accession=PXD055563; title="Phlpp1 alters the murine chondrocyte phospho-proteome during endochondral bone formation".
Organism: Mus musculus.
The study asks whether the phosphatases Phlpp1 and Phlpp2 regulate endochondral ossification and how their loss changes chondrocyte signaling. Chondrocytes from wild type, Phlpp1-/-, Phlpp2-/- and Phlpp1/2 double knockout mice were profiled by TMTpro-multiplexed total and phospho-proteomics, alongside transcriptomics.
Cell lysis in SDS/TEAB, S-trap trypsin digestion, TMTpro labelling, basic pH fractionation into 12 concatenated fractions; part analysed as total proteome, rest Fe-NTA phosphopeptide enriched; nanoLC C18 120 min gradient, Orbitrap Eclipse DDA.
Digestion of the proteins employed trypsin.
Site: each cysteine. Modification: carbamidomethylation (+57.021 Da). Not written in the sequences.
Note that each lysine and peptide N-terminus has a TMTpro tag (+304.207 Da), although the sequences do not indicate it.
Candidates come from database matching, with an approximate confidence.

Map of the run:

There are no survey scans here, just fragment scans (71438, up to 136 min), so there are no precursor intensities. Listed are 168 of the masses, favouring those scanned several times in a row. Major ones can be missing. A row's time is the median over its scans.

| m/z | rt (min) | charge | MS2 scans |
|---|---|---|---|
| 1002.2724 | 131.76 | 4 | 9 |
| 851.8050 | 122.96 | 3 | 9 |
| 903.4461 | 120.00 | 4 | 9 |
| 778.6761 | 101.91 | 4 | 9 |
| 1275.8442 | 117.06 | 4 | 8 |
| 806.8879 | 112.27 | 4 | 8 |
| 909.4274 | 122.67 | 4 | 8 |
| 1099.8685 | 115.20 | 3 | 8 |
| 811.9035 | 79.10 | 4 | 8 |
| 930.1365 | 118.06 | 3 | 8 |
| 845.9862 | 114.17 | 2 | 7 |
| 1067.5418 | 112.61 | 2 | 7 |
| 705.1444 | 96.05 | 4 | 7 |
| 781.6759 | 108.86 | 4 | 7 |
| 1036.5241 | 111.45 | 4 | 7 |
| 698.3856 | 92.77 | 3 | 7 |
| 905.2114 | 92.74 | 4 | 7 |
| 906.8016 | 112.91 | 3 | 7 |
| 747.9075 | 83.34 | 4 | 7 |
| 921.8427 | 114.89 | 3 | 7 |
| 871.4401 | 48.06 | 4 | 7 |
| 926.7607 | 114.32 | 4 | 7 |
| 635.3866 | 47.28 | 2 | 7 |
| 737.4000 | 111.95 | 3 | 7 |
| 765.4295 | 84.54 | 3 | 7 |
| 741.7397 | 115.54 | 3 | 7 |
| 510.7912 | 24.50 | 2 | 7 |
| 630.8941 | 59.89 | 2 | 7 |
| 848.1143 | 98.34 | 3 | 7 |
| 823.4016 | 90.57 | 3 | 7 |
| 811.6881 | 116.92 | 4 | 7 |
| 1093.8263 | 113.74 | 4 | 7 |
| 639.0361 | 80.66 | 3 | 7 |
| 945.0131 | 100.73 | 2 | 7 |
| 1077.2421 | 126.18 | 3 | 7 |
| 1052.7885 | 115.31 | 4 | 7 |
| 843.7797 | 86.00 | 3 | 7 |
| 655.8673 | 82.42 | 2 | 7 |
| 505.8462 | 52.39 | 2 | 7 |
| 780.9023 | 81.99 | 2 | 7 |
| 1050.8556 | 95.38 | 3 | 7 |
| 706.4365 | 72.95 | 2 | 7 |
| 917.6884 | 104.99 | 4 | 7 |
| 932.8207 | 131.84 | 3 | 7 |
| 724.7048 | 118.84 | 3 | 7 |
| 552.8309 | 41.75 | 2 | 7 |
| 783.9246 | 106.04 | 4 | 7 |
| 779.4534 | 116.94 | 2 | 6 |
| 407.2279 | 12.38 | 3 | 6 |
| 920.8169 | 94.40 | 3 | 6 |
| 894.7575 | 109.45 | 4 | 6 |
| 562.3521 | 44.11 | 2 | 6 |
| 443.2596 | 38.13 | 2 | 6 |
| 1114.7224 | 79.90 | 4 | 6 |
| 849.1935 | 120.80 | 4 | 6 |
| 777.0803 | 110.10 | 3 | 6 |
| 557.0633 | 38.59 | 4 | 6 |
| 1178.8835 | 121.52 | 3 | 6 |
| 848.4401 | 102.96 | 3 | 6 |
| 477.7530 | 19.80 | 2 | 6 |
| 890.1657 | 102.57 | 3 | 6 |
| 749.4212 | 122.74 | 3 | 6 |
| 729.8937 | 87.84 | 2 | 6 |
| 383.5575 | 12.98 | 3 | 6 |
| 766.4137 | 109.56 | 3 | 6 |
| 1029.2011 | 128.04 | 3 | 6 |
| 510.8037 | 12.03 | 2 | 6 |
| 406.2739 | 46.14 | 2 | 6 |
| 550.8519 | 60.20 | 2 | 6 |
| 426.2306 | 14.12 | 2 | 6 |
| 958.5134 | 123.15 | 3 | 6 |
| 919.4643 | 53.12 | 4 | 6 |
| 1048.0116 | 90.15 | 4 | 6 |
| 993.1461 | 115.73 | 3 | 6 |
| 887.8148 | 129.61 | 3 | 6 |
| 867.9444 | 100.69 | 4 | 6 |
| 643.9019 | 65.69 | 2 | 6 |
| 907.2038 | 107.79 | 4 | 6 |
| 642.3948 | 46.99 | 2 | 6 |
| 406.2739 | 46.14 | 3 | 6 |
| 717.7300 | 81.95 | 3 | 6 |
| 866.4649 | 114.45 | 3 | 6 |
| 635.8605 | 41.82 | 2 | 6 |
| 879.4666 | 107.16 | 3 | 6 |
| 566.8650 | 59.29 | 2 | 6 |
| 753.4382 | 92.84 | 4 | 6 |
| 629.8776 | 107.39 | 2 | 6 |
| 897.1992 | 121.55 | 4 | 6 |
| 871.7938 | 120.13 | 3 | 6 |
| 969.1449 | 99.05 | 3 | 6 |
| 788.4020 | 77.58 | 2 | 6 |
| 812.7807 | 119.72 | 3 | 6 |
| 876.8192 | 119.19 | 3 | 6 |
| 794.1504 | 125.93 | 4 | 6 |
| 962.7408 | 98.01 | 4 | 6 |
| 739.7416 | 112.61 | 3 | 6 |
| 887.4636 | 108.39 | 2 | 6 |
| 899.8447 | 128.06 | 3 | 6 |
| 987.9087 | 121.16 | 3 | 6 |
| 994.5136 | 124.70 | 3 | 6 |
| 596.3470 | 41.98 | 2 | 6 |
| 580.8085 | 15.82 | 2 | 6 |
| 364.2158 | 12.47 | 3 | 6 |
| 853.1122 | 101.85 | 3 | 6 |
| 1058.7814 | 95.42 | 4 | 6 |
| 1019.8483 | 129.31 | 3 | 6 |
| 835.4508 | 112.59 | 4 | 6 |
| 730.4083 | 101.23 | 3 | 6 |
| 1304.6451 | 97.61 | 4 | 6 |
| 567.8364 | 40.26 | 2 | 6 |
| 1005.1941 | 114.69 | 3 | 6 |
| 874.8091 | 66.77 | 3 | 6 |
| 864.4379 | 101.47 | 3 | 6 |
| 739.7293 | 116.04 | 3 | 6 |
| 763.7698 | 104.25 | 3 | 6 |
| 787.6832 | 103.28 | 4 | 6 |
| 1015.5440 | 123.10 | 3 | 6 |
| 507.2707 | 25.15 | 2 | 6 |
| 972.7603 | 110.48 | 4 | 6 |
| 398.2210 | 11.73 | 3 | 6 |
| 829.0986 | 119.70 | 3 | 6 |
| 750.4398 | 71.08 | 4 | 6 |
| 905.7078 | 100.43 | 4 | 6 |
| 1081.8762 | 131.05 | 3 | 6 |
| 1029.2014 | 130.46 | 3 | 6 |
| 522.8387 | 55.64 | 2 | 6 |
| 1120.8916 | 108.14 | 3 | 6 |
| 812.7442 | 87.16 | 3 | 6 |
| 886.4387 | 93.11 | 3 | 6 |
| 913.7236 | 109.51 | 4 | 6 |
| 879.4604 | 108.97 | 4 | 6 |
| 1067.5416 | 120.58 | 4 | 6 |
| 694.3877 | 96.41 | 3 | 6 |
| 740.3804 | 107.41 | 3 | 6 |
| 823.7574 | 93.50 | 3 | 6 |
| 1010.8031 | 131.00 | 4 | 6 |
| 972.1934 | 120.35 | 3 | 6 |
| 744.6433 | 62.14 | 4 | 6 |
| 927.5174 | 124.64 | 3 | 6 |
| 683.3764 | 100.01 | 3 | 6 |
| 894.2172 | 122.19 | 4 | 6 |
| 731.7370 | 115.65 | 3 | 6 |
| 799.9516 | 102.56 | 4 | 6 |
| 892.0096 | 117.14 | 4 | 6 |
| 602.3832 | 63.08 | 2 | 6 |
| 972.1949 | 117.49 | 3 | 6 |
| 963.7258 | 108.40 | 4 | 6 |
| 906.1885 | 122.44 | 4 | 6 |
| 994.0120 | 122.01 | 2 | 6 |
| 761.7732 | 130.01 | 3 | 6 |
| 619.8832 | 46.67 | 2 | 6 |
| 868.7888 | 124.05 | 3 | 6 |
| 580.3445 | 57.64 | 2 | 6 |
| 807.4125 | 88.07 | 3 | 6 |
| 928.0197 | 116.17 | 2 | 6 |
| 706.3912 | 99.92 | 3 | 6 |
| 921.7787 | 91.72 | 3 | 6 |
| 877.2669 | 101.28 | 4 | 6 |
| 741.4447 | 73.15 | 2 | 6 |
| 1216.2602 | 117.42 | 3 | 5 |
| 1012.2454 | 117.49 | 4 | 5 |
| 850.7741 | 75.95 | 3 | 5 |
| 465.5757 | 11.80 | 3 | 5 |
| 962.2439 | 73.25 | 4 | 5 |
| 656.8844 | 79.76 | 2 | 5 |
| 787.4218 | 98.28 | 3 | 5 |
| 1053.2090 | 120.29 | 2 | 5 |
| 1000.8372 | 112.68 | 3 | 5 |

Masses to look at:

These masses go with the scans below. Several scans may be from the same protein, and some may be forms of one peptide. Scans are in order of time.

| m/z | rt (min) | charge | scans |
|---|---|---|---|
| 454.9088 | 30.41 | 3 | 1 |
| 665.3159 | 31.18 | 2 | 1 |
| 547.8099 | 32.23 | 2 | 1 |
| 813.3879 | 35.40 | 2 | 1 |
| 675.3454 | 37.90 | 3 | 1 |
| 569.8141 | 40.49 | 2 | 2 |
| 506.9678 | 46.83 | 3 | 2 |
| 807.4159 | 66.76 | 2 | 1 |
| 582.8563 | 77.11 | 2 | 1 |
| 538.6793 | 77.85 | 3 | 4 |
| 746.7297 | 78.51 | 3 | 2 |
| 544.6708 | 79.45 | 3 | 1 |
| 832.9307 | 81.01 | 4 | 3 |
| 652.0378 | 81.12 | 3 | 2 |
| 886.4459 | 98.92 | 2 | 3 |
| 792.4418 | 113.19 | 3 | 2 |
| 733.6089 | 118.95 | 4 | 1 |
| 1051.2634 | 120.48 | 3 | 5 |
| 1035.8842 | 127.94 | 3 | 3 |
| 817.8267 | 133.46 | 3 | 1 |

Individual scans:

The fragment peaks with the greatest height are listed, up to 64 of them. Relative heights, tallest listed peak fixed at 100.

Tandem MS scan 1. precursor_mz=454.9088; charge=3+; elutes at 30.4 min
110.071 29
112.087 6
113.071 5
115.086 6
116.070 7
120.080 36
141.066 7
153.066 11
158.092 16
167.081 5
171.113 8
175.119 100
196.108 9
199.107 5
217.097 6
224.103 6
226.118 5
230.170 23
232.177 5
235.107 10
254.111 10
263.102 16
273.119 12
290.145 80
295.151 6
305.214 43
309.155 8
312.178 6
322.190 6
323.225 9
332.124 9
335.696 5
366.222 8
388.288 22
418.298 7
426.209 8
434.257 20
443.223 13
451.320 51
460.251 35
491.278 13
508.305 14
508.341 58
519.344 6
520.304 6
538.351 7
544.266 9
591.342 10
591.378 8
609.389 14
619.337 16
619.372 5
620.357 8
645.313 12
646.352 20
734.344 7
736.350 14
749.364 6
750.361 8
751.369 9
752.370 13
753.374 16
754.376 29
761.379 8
Fragment matches:
mz,ion
175.119,y1 +R
312.178,y2 +H
443.223,y3 +M
544.266,y4 +T
645.313,y5 +T
434.257,b1 +E
491.278,b2 +G
619.337,b3 +Q
158.092,y1-NH3
295.151,y2-NH3
591.342,a3
110.071,Imm-H
112.087,Imm-R-NH3
305.214,tag ion
Potential peptides: {"EGQVTTMHR": "confident, 99%"}

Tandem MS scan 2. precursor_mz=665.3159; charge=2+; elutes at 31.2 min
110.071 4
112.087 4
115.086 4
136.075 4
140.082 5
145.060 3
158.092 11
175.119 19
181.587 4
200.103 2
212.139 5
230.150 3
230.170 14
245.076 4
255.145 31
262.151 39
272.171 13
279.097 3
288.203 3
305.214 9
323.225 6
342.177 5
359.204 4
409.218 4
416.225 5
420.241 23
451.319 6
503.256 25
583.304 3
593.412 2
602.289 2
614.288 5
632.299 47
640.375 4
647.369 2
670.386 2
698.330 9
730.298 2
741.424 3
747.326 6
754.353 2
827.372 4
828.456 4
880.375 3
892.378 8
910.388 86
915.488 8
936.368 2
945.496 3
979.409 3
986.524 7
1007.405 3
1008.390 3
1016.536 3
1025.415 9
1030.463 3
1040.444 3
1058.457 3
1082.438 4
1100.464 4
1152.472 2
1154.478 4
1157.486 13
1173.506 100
Fragment matches:
mz,ion
175.119,y1 +R
272.171,y2 +P
359.204,y3 +S
416.225,y4 +G
503.256,y5 +S
632.299,y6 +E
747.326,y7 +D
910.388,y8 +Y
420.241,b1 +N(+0.98)
583.304,b2 +Y
698.330,b3 +D
827.372,b4 +E
1058.457,b7 +SGS
158.092,y1-NH3
255.145,y2-NH3
342.177,y3-NH3
200.103,y4-NH3(2+)
614.288,y6-H2O
730.298,y7-NH3
892.378,y8-H2O
1040.444,b7-H2O
1030.463,a7
145.060,int SG
245.076,int DE
279.097,int YD
112.087,Imm-R-NH3
136.075,Imm-Y
305.214,tag ion
Potential peptides: {"N(+0.98)YDESGSPR": "confident, 99%"}

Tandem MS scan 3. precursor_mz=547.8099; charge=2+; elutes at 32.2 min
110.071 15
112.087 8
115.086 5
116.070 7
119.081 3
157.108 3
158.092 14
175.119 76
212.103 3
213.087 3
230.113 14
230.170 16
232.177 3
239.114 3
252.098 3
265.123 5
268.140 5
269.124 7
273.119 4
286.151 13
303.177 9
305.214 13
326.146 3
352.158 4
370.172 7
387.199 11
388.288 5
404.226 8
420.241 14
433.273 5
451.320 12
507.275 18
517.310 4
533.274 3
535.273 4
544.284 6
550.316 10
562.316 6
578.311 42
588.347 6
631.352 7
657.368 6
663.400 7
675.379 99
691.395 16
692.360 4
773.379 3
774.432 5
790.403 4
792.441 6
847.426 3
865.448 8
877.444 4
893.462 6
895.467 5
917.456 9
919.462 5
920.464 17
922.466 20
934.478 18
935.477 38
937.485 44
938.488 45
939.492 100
Fragment matches:
mz,ion
175.119,y1 +R
303.177,y2 +Q
404.226,y3 +T
517.310,y4 +I
588.347,y5 +A
675.379,y6 +S
420.241,b1 +D
507.275,b2 +S
578.311,b3 +A
691.395,b4 +I
792.441,b5 +T
157.108,y1-H2O
158.092,y1-NH3
286.151,y2-NH3
387.199,y3-NH3
657.368,y6-H2O
774.432,b5-H2O
550.316,a3
663.400,a4
212.103,int TQ-H2O
230.113,int TQ
112.087,Imm-R-NH3
305.214,tag ion
Potential peptides: {"DSAITQR": "confident, 99%"}

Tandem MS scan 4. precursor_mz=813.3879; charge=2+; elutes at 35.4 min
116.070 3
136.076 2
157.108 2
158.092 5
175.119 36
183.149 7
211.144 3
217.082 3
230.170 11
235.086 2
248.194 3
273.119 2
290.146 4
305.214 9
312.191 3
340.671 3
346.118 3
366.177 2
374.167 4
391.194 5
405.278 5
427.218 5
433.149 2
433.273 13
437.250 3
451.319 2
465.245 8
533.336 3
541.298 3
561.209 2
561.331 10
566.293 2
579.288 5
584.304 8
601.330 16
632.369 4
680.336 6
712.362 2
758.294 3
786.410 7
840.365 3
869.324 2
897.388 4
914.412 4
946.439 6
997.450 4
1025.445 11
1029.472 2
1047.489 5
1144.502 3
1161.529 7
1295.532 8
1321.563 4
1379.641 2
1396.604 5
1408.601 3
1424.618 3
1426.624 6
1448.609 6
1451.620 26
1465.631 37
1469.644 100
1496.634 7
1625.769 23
Fragment matches:
mz,ion
175.119,y1 +R
290.146,y2 +D
391.194,y3 +T
601.330,y5 +PI
786.410,y7 +GQ
946.439,y8 +C
1047.489,y9 +T
1161.529,y10 +N
465.245,b1 +C
579.288,b2 +N
680.336,b3 +T
840.365,b4 +C
897.388,b5 +G
1025.445,b6 +Q
157.108,y1-H2O
158.092,y1-NH3
273.119,y2-NH3
374.167,y3-NH3
584.304,y5-NH3
712.362,y6-NH3
1029.472,y9-H2O
1144.502,y10-NH3
437.250,a1
997.450,a6
1625.769,p
312.191,int PIT
346.118,int CGQ
427.218,int PITD
433.149,int NTCG
305.214,tag ion
Potential peptides: {"CNTCGQPITDR": "confident, 99%"}

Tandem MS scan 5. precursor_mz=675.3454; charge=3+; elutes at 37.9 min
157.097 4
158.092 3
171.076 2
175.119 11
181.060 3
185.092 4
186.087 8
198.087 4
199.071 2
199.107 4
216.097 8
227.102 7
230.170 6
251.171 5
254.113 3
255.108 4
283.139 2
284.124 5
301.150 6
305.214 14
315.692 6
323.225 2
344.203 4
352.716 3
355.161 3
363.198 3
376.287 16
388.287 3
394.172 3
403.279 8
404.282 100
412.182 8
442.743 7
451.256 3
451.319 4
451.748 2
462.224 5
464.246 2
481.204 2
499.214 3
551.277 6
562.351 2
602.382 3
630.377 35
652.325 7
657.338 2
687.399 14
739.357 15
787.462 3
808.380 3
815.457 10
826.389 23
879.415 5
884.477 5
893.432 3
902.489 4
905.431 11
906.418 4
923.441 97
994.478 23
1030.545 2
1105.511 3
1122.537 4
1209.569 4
Fragment matches:
mz,ion
175.119,y1 +R
363.198,y3 +ST
464.246,y4 +T
551.277,y5 +S
652.325,y6 +T
739.357,y7 +S
826.389,y8 +S
923.441,y9 +P
462.224,y9(2+)
994.478,y10 +A
1122.537,y11 +Q
1209.569,y12 +S
404.282,b1 +V
630.377,b3 +PE
687.399,b4 +G
815.457,b5 +Q
902.489,b6 +S
1030.545,b7 +Q
158.092,y1-NH3
808.380,y8-H2O
905.431,y9-H2O
906.418,y9-NH3
1105.511,y11-NH3
884.477,b6-H2O
376.287,a1
602.382,a3
787.462,a5
157.097,int PS-CO
185.092,int PS
186.087,int GQ
198.087,int QS-H2O
199.107,int PE-CO
216.097,int QS
227.102,int PE
284.124,int PEG
412.182,int PEGQ
499.214,int PEGQS
305.214,tag ion
Potential peptides: {"VPEGQSQAPSSTSTSTR": "confident, 99%"}

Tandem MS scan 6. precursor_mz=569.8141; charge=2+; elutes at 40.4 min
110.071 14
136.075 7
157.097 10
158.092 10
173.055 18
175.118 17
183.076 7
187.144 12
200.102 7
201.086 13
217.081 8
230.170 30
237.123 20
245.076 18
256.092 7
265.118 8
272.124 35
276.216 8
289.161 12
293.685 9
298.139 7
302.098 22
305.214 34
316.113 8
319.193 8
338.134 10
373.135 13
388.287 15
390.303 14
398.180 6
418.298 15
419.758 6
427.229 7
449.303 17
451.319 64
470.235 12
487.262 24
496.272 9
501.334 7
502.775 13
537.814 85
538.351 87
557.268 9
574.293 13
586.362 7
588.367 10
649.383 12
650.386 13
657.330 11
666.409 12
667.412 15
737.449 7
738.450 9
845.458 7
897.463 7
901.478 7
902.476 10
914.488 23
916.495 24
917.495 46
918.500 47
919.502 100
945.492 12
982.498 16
Fragment matches:
mz,ion
175.118,y1 +R
289.161,y3 +GG
487.262,y5 +PT
574.293,y6 +S
418.298,b1 +L
158.092,y1-NH3
470.235,y5-NH3
557.268,y6-NH3
657.330,y7-CH4SO
501.334,b2-CH4SO
588.367,b3-CH4SO
390.303,a1
537.814,p-CH4SO(2+)
305.214,tag ion
Potential peptides: {"LM(+15.99)SPTGGR": "probable, 90%"}

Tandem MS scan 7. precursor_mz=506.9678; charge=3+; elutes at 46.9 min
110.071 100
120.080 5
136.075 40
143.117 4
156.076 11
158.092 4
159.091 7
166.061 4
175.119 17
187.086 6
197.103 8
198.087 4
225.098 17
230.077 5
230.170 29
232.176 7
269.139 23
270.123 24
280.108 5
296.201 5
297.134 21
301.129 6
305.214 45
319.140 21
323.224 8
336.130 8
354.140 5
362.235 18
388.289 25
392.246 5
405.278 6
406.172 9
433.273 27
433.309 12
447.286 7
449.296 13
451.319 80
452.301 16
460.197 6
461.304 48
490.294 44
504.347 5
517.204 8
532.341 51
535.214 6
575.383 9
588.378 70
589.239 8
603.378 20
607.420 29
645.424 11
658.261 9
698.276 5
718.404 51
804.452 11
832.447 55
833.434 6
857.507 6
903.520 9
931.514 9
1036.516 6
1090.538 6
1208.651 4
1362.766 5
Fragment matches:
mz,ion
451.319,y1 +K
588.378,y2 +H
433.273,b1 +Q
490.294,b2 +G
603.378,b3 +L
718.404,b4 +D
832.447,b5 +N
931.514,b6 +V
433.309,y1-H2O
405.278,a1
575.383,a3
804.452,a5
903.520,a6
230.077,int DN
110.071,Imm-H
305.214,tag ion
Potential peptides: {"QGLDNVHK": "confident, 99%"}

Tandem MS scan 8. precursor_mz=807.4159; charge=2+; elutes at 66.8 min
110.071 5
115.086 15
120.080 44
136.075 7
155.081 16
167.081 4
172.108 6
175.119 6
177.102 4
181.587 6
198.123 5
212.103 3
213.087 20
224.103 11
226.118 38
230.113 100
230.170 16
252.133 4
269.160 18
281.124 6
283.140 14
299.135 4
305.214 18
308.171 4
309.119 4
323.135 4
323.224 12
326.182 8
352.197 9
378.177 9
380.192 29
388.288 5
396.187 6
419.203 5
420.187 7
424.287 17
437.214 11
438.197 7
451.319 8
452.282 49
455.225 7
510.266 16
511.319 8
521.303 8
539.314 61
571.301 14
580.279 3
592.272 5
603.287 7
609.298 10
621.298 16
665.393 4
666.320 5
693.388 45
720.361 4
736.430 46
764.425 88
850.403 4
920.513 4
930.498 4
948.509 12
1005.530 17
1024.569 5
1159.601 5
Fragment matches:
mz,ion
230.113,y2 +PN
455.225,y4 +PQ
609.298,y6 +PG
666.320,y7 +G
850.403,y9 +PS
452.282,b1 +F
539.314,b2 +S
693.388,b4 +PG
764.425,b5 +A
948.509,b7 +PS
1005.530,b8 +G
1159.601,b10 +PG
212.103,y2-H2O
213.087,y2-NH3
437.214,y4-H2O
438.197,y4-NH3
592.272,y6-NH3
521.303,b2-H2O
930.498,b7-H2O
424.287,a1
511.319,a2
665.393,a4
736.430,a5
920.513,a7
155.081,int PG
198.123,int PQ-CO
226.118,int PQ
252.133,int PGP
283.140,int GPQ
299.135,int SGPG
380.192,int PGPQ
396.187,int PSGPG
120.080,Imm-F
305.214,tag ion
Potential peptides: {"FSPGAPSGPGPQPN": "confident, 99%"}

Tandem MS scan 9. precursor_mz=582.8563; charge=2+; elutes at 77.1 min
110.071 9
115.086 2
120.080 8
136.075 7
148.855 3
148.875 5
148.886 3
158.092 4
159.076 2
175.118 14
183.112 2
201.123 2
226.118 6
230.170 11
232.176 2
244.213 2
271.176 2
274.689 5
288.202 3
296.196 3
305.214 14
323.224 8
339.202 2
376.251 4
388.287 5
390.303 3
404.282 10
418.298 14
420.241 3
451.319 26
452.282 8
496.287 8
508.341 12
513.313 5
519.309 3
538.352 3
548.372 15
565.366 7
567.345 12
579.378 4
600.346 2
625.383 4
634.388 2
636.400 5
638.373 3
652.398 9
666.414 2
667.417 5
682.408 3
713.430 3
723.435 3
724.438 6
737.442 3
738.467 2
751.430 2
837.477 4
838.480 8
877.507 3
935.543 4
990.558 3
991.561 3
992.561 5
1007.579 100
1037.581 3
Fragment matches:
mz,ion
175.118,y1 +R
288.202,y2 +L
513.313,y4 +PQ
600.346,y5 +S
713.430,y6 +I
452.282,b1 +F
565.366,b2 +I
652.398,b3 +S
877.507,b5 +PQ
158.092,y1-NH3
271.176,y2-NH3
496.287,y4-NH3
634.388,b3-H2O
120.080,Imm-F
305.214,tag ion
Potential peptides: {"FISPQLR": "probable, 95%"}
Probable co-eluting peptide: VYVGNLGTGAGK/3 at m/z 582.01, with y1 451.319, y2 508.341, b2 567.345, y3 579.378, y4 636.400, b3 666.414, b4 723.435, y5 737.442, b5 837.477, b7 1007.579

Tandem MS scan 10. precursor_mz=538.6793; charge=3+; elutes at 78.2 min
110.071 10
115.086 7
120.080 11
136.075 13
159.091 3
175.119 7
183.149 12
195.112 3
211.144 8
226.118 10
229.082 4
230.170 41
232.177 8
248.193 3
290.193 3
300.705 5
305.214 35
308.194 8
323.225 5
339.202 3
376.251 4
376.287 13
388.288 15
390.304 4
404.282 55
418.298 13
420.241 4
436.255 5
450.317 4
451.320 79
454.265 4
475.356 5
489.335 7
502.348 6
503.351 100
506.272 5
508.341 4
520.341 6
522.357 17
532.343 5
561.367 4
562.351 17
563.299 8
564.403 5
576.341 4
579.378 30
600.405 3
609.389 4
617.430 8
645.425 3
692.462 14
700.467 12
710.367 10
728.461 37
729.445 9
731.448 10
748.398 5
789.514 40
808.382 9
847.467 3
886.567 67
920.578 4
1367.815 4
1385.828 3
Fragment matches:
mz,ion
451.320,y1 +K
579.378,y2 +Q
290.193,y2(2+)
692.462,y3 +L
789.514,y4 +P
886.567,y5 +P
404.282,b1 +V
503.351,b2 +V
600.405,b3 +P
728.461,b4 +Q
561.367,y2-H2O
562.351,y2-NH3
376.287,a1
475.356,a2
700.467,a4
183.149,int PL-CO
195.112,int PP
211.144,int PL
226.118,int PQ
308.194,int PPL
339.202,int PLQ
436.255,int QPPL
305.214,tag ion
Potential peptides: {"VVPQPPLQK": "confident, 99%"}

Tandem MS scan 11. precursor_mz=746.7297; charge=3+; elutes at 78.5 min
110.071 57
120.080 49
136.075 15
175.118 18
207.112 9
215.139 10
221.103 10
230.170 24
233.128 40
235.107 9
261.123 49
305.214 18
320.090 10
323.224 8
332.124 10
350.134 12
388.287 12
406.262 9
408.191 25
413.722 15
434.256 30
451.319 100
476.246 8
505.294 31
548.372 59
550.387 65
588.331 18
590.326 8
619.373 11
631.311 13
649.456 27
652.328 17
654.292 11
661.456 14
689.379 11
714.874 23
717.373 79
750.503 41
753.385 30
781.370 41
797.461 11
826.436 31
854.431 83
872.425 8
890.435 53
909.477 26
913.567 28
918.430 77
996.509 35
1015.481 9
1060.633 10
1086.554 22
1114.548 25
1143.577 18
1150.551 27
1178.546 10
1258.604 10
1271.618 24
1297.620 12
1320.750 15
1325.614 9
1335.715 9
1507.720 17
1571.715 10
Fragment matches:
mz,ion
451.319,y1 +K
550.387,y2 +V
649.456,y3 +V
750.503,y4 +T
913.567,y5 +Y
1060.633,y6 +F
1320.750,y8 +PY
434.256,b1 +E
505.294,b2 +A
652.328,b3 +M(+15.99)
781.370,b4 +E
918.430,b5 +H
1015.481,b6 +P
1178.546,b7 +Y
1325.614,b8 +F
588.331,b3-CH4SO
717.373,b4-CH4SO
854.431,b5-CH4SO
1114.548,b7-CH4SO
1571.715,b10-H2O
406.262,a1
890.435,a5
1150.551,a7
1297.620,a8
408.191,int PYF
110.071,Imm-H
120.080,Imm-F
136.075,Imm-Y
305.214,tag ion
Potential peptides: {"EAM(+15.99)EHPYFYTVVK": "confident, 99%"}

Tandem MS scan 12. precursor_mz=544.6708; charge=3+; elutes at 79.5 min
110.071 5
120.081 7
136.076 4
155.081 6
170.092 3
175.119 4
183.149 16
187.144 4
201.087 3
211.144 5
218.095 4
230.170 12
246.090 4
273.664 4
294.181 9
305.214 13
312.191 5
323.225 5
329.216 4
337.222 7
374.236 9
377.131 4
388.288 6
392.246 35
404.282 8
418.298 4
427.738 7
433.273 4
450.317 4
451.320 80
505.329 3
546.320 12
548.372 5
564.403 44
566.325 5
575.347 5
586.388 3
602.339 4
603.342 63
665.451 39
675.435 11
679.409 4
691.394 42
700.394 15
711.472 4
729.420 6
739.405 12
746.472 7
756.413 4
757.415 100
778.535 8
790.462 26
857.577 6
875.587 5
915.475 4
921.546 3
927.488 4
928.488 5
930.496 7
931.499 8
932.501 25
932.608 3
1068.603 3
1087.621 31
Fragment matches:
mz,ion
451.320,y1 +K
564.403,y2 +L
665.451,y3 +T
778.535,y4 +L
875.587,y5 +P
932.608,y6 +G
392.246,b1 +S
546.320,b3 +PG
603.342,b4 +G
700.394,b5 +P
757.415,b6 +G
1068.603,b9 +PLT
857.577,y5-H2O
739.405,b6-H2O
575.347,a4
729.420,a6
155.081,int PG
183.149,int PL-CO
211.144,int PL
294.181,int PLT-H2O
312.191,int PLT
305.214,tag ion
Potential peptides: {"SPGGPGPLTLK": "confident, 99%"}

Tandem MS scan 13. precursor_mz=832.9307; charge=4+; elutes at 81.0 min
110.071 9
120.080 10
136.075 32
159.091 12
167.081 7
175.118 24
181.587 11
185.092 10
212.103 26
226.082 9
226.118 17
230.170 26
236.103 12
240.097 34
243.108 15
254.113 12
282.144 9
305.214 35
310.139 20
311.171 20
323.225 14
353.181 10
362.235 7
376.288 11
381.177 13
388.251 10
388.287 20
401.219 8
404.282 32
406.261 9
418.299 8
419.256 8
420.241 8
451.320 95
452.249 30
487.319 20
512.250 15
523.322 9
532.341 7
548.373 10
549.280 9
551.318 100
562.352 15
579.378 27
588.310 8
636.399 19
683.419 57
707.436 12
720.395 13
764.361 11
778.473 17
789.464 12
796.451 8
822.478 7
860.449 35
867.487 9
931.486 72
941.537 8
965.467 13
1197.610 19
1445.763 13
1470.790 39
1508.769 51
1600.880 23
Fragment matches:
mz,ion
451.320,y1 +K
579.378,y2 +Q
707.436,y3 +Q
778.473,y4 +A
941.537,y5 +Y
1470.790,y10
452.249,b1 +M(+15.99)
551.318,b2 +V
860.449,b5 +PPD
931.486,b6 +A
562.352,y2-NH3
487.319,b2-CH4SO
796.451,b5-CH4SO
867.487,b6-CH4SO
523.322,a2
282.144,int PPS
310.139,int PPD
381.177,int PPDA
120.080,Imm-F
136.075,Imm-Y
305.214,tag ion
Potential peptides: {"M(+15.99)VPPDAPSSVSTGSPQPPSFTYAQQK": "probable, 90%"}

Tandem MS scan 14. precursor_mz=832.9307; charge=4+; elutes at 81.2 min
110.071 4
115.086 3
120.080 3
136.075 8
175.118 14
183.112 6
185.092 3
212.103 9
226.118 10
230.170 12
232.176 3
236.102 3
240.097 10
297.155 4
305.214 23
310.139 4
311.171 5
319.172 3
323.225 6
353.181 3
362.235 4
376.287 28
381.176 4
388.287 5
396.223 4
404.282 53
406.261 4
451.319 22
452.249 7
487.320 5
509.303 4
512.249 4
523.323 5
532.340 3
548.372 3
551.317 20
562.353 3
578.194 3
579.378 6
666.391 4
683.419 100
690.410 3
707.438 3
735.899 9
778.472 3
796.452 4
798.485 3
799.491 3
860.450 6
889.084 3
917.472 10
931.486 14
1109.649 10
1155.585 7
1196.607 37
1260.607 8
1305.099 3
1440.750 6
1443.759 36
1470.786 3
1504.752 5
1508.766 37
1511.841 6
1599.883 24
Same precursor as scan 13 and at about the same time. Shared peaks include scan 13's b2, b5, b6, y1, y2, y3, y4 and y10.
Fragment matches:
mz,ion
451.319,y1 +K
579.378,y2 +Q
707.438,y3 +Q
778.472,y4 +A
1470.786,y10
735.899,y10(2+)
452.249,b1 +M(+15.99)
551.317,b2 +V
860.450,b5 +PPD
931.486,b6 +A
562.353,y2-NH3
690.410,y3-NH3
487.320,b2-CH4SO
796.452,b5-CH4SO
523.323,a2
120.080,Imm-F
136.075,Imm-Y
305.214,tag ion
Potential peptides: {"M(+15.99)VPPDAPSSVSTGSPQPPSFTYAQQK": "probable, 90%"}

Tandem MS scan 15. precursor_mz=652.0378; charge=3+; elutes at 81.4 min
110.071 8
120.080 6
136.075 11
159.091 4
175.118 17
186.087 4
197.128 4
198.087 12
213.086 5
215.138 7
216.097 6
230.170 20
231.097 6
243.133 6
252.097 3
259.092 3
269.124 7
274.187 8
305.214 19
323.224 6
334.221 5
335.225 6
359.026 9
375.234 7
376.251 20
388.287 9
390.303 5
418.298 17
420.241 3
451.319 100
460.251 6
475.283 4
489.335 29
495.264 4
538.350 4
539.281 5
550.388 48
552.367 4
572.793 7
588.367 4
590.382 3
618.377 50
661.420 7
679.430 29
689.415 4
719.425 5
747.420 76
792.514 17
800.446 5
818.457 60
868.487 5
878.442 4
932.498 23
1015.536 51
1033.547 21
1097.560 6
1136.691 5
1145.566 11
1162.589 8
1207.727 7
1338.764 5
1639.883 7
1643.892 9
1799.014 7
Fragment matches:
mz,ion
451.319,y1 +K
550.388,y2 +V
679.430,y3 +E
792.514,y4 +L
376.251,b1 +A
489.335,b2 +L
618.377,b3 +E
747.420,b4 +E
818.457,b5 +A
932.498,b6 +N
1033.547,b7 +T
1162.589,b8 +E
661.420,y3-H2O
800.446,b5-H2O
1015.536,b7-H2O
1145.566,b8-NH3
590.382,a3
719.425,a4
186.087,int AN
198.087,int NT-H2O
213.086,int TE-H2O
215.138,int LE-CO
216.097,int NT
231.097,int TE
243.133,int LE
259.092,int EE
305.214,tag ion
Potential peptides: {"ALEEANTELEVK": "confident, 99%"}

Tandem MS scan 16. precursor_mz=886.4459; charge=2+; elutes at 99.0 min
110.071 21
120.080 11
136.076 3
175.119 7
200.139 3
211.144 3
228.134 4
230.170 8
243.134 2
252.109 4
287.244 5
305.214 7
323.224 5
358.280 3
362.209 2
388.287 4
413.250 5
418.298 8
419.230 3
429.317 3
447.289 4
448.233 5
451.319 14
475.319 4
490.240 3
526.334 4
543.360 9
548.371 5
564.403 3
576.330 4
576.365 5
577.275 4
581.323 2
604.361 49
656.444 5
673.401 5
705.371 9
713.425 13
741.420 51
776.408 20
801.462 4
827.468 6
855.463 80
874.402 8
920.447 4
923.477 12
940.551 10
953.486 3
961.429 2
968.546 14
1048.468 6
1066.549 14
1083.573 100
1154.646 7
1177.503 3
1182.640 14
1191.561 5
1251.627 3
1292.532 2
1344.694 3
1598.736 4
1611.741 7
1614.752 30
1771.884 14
Fragment matches:
mz,ion
175.119,y1 +R
448.233,y4 +AAM
577.275,y5 +E
920.447,y8 +TLE
1191.561,y11 +AAE
581.323,b2 +FE
953.486,b6
1771.884,p
120.080,Imm-F
305.214,tag ion
Potential peptides: {"FEAAETLEEAAMR": "probable, 90%"}

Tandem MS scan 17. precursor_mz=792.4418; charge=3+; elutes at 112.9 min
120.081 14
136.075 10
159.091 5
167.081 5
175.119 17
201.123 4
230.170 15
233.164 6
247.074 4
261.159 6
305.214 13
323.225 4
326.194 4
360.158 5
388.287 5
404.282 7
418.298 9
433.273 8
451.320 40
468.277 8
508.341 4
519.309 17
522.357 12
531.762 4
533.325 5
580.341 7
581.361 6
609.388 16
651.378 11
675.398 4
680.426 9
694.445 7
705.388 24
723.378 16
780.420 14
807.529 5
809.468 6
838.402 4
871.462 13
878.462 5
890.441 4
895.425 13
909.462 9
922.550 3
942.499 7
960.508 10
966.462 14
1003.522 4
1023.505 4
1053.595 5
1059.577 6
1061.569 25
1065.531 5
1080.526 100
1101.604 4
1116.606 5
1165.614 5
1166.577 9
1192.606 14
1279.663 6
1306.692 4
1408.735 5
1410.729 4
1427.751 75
Fragment matches:
mz,ion
451.320,y1 +K
522.357,y2 +A
609.388,y3 +S
680.426,y4 +A
809.468,y5 +E
922.550,y6 +L
433.273,b1 +Q
580.341,b2 +F
651.378,b3 +A
780.420,b4 +E
909.462,b5 +E
1023.505,b6 +N
1080.526,b7 +G
1306.692,b9 +LL
120.081,Imm-F
305.214,tag ion
Potential peptides: {"QFAEENGLLFLEASAK": "confident, 99%"}
Probable co-eluting peptide: YLLLMDLQDR/2 at m/z 792.44, with y1 175.119, b2 581.361, b3 694.445, b4 807.529, y7 890.441, y8 1003.522, b6 1053.595, y9 1116.606

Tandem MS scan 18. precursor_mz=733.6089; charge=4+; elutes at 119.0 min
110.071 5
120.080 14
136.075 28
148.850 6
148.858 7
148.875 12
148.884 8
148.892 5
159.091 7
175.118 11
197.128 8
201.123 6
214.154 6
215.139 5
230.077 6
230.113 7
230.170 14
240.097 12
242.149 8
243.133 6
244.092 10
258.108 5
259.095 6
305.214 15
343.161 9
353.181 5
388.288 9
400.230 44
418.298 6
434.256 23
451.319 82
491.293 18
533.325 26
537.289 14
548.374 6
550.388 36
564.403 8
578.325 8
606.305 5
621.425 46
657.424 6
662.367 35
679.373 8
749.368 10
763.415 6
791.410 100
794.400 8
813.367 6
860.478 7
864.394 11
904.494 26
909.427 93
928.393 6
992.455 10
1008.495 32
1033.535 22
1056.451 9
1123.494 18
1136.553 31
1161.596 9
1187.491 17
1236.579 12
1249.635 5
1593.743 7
Fragment matches:
mz,ion
175.118,y1 +R
400.230,y3 +PQ
537.289,y4 +H
813.367,y6 +M(+15.99)E
928.393,y7 +D
1056.451,y8 +Q
1187.491,y9 +M
434.256,b1 +E
533.325,b2 +V
662.367,b3 +E
791.410,b4 +E
904.494,b5 +L
1033.535,b6 +E
1161.596,b7 +Q
749.368,y6-CH4SO
864.394,y7-CH4SO
992.455,y8-CH4SO
1123.494,y9-CH4SO
1236.579,y10-CH4SO
1593.743,y13-CH4SO
763.415,a4
110.071,Imm-H
305.214,tag ion
Potential peptides: {"EVEELEQLTQQLMQDM(+15.99)EHPQR": "confident, 99%"}

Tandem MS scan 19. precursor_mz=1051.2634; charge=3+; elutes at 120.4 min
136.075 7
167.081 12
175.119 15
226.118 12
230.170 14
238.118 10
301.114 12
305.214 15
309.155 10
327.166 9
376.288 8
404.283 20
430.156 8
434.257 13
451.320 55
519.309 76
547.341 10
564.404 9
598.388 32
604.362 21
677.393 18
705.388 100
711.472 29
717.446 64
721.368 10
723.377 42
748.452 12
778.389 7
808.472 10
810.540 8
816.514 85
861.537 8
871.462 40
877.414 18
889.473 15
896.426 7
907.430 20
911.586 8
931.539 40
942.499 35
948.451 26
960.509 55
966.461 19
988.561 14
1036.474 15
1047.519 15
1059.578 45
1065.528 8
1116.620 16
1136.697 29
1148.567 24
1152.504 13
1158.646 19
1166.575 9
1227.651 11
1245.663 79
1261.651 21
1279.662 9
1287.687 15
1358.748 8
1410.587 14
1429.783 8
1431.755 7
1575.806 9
Fragment matches:
mz,ion
451.320,y1 +K
598.388,y2 +F
711.472,y3 +L
810.540,y4 +V
911.586,y5 +T
1136.697,y7 +PQ
434.257,b1 +E
547.341,b2 +L
604.362,b3 +G
717.446,b4 +L
816.514,b5 +V
931.539,b6 +D
988.561,b7 +G
1116.620,b8 +Q
1245.663,b9 +E
1358.748,b10 +L
1429.783,b11 +A
1227.651,b9-H2O
301.114,int DGQ
309.155,int TPQ-H2O
327.166,int TPQ
430.156,int DGQE
305.214,tag ion
Potential peptides: {"ELGLVDGQELAVADVTTPQTVLFK": "confident, 99%"}

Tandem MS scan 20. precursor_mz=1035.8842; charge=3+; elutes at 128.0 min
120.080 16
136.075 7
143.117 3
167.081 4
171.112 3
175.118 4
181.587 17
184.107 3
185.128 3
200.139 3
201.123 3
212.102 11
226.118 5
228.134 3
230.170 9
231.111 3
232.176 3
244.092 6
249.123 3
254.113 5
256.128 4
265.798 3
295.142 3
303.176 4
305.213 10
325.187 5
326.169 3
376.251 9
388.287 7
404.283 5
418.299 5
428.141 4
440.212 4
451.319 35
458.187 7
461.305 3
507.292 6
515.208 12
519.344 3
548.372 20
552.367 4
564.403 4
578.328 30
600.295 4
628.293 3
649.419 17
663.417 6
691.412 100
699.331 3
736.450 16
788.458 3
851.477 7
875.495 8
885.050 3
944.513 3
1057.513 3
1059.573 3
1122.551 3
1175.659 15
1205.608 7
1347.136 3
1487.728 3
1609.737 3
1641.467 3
Fragment matches: no assignments
Potential peptides: not identified
Some peaks fit a peptide that may have been co-isolated: AMALPSSGEGLAFFTFPNIDSPTK/3 at m/z 1036.22, with y1 451.319, b2 507.292, y2 552.367, b3 578.328, y3 649.419, b4 691.412, y4 736.450, y5 851.477, b6 875.495, y8 1175.659, b10 1205.608

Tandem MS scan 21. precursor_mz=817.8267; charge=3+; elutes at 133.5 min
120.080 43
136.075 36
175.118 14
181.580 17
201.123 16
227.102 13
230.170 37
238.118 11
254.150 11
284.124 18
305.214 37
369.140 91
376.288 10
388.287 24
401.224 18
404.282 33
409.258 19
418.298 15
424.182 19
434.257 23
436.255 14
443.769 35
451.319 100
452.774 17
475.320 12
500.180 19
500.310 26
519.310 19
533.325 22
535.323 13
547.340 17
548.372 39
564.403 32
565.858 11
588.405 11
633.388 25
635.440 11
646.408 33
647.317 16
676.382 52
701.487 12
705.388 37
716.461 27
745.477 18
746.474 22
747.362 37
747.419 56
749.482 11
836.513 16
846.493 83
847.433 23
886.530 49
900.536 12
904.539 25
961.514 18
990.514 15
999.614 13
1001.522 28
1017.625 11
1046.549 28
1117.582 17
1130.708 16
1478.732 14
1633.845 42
Fragment matches:
mz,ion
451.319,y1 +K
564.403,y2 +L
635.440,y3 +A
749.482,y4 +N
836.513,y5 +S
633.388,b4
746.474,b5 +L
904.539,b7 +AS
1017.625,b8 +L
1130.708,b9 +L
886.530,b7-H2O
999.614,b8-H2O
305.214,tag ion
Potential peptides: {"AIGSLASLLVSDALSNALK": "confident, 98%"}

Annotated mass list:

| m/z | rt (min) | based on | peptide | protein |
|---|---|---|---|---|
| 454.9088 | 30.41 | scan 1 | EGQVTTMHR | Supv3l1 |
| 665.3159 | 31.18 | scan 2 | N(+0.98)YDESGSPR | Cops2 |
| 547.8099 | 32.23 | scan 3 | DSAITQR | Osgep |
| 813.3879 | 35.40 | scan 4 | CNTCGQPITDR | Zyx |
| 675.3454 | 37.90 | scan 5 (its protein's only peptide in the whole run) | VPEGQSQAPSSTSTSTR | Akap13 (rests on one peptide) |
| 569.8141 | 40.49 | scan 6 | LM(+15.99)SPTGGR | Sec24b |
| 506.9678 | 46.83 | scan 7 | QGLDNVHK | Klc1 |
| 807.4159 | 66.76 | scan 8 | FSPGAPSGPGPQPN | Zyx |
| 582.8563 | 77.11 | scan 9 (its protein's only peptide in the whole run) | FISPQLR | Antxr1 (rests on one peptide) |
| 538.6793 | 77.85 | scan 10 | VVPQPPLQK | Sec24b |
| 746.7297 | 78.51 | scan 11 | EAM(+15.99)EHPYFYTVVK | Csnk2a1 |
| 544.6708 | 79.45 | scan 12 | SPGGPGPLTLK | Zyx |
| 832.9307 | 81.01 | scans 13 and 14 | M(+15.99)VPPDAPSSVSTGSPQPPSFTYAQQK | Zyx |
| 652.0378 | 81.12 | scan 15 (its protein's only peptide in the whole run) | ALEEANTELEVK | Krt14 (or a close relative), a contaminant (rests on one peptide) |
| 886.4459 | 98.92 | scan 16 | FEAAETLEEAAMR | Klc1 |
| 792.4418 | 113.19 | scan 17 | QFAEENGLLFLEASAK | Rab14 |
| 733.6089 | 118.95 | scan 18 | EVEELEQLTQQLMQDM(+15.99)EHPQR | Zyx |
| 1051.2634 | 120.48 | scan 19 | ELGLVDGQELAVADVTTPQTVLFK | Uba3 |
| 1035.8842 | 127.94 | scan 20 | unknown | - |
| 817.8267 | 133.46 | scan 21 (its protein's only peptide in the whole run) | AIGSLASLLVSDALSNALK | Akap11 (rests on one peptide) |

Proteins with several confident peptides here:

- Scans 4, 8, 12, 13, 14 and 18: 5 peptides of Zyxin (Zyx, Q62523). These scans cover residues 271-284, 287-312, 336-367 and 436-446 of its 564 residues.
- Scans 6 and 10: 2 peptides of SEC24 homolog B, COPII coat complex component (Sec24b, Q80ZX0). These scans cover residues 783-790 and 1122-1130 of its 1251 residues.
- Scans 7 and 16: 2 peptides of Kinesin light chain (Klc1, A0A5F8MPZ2). These scans cover residues 480-492 and 496-503 of its 637 residues.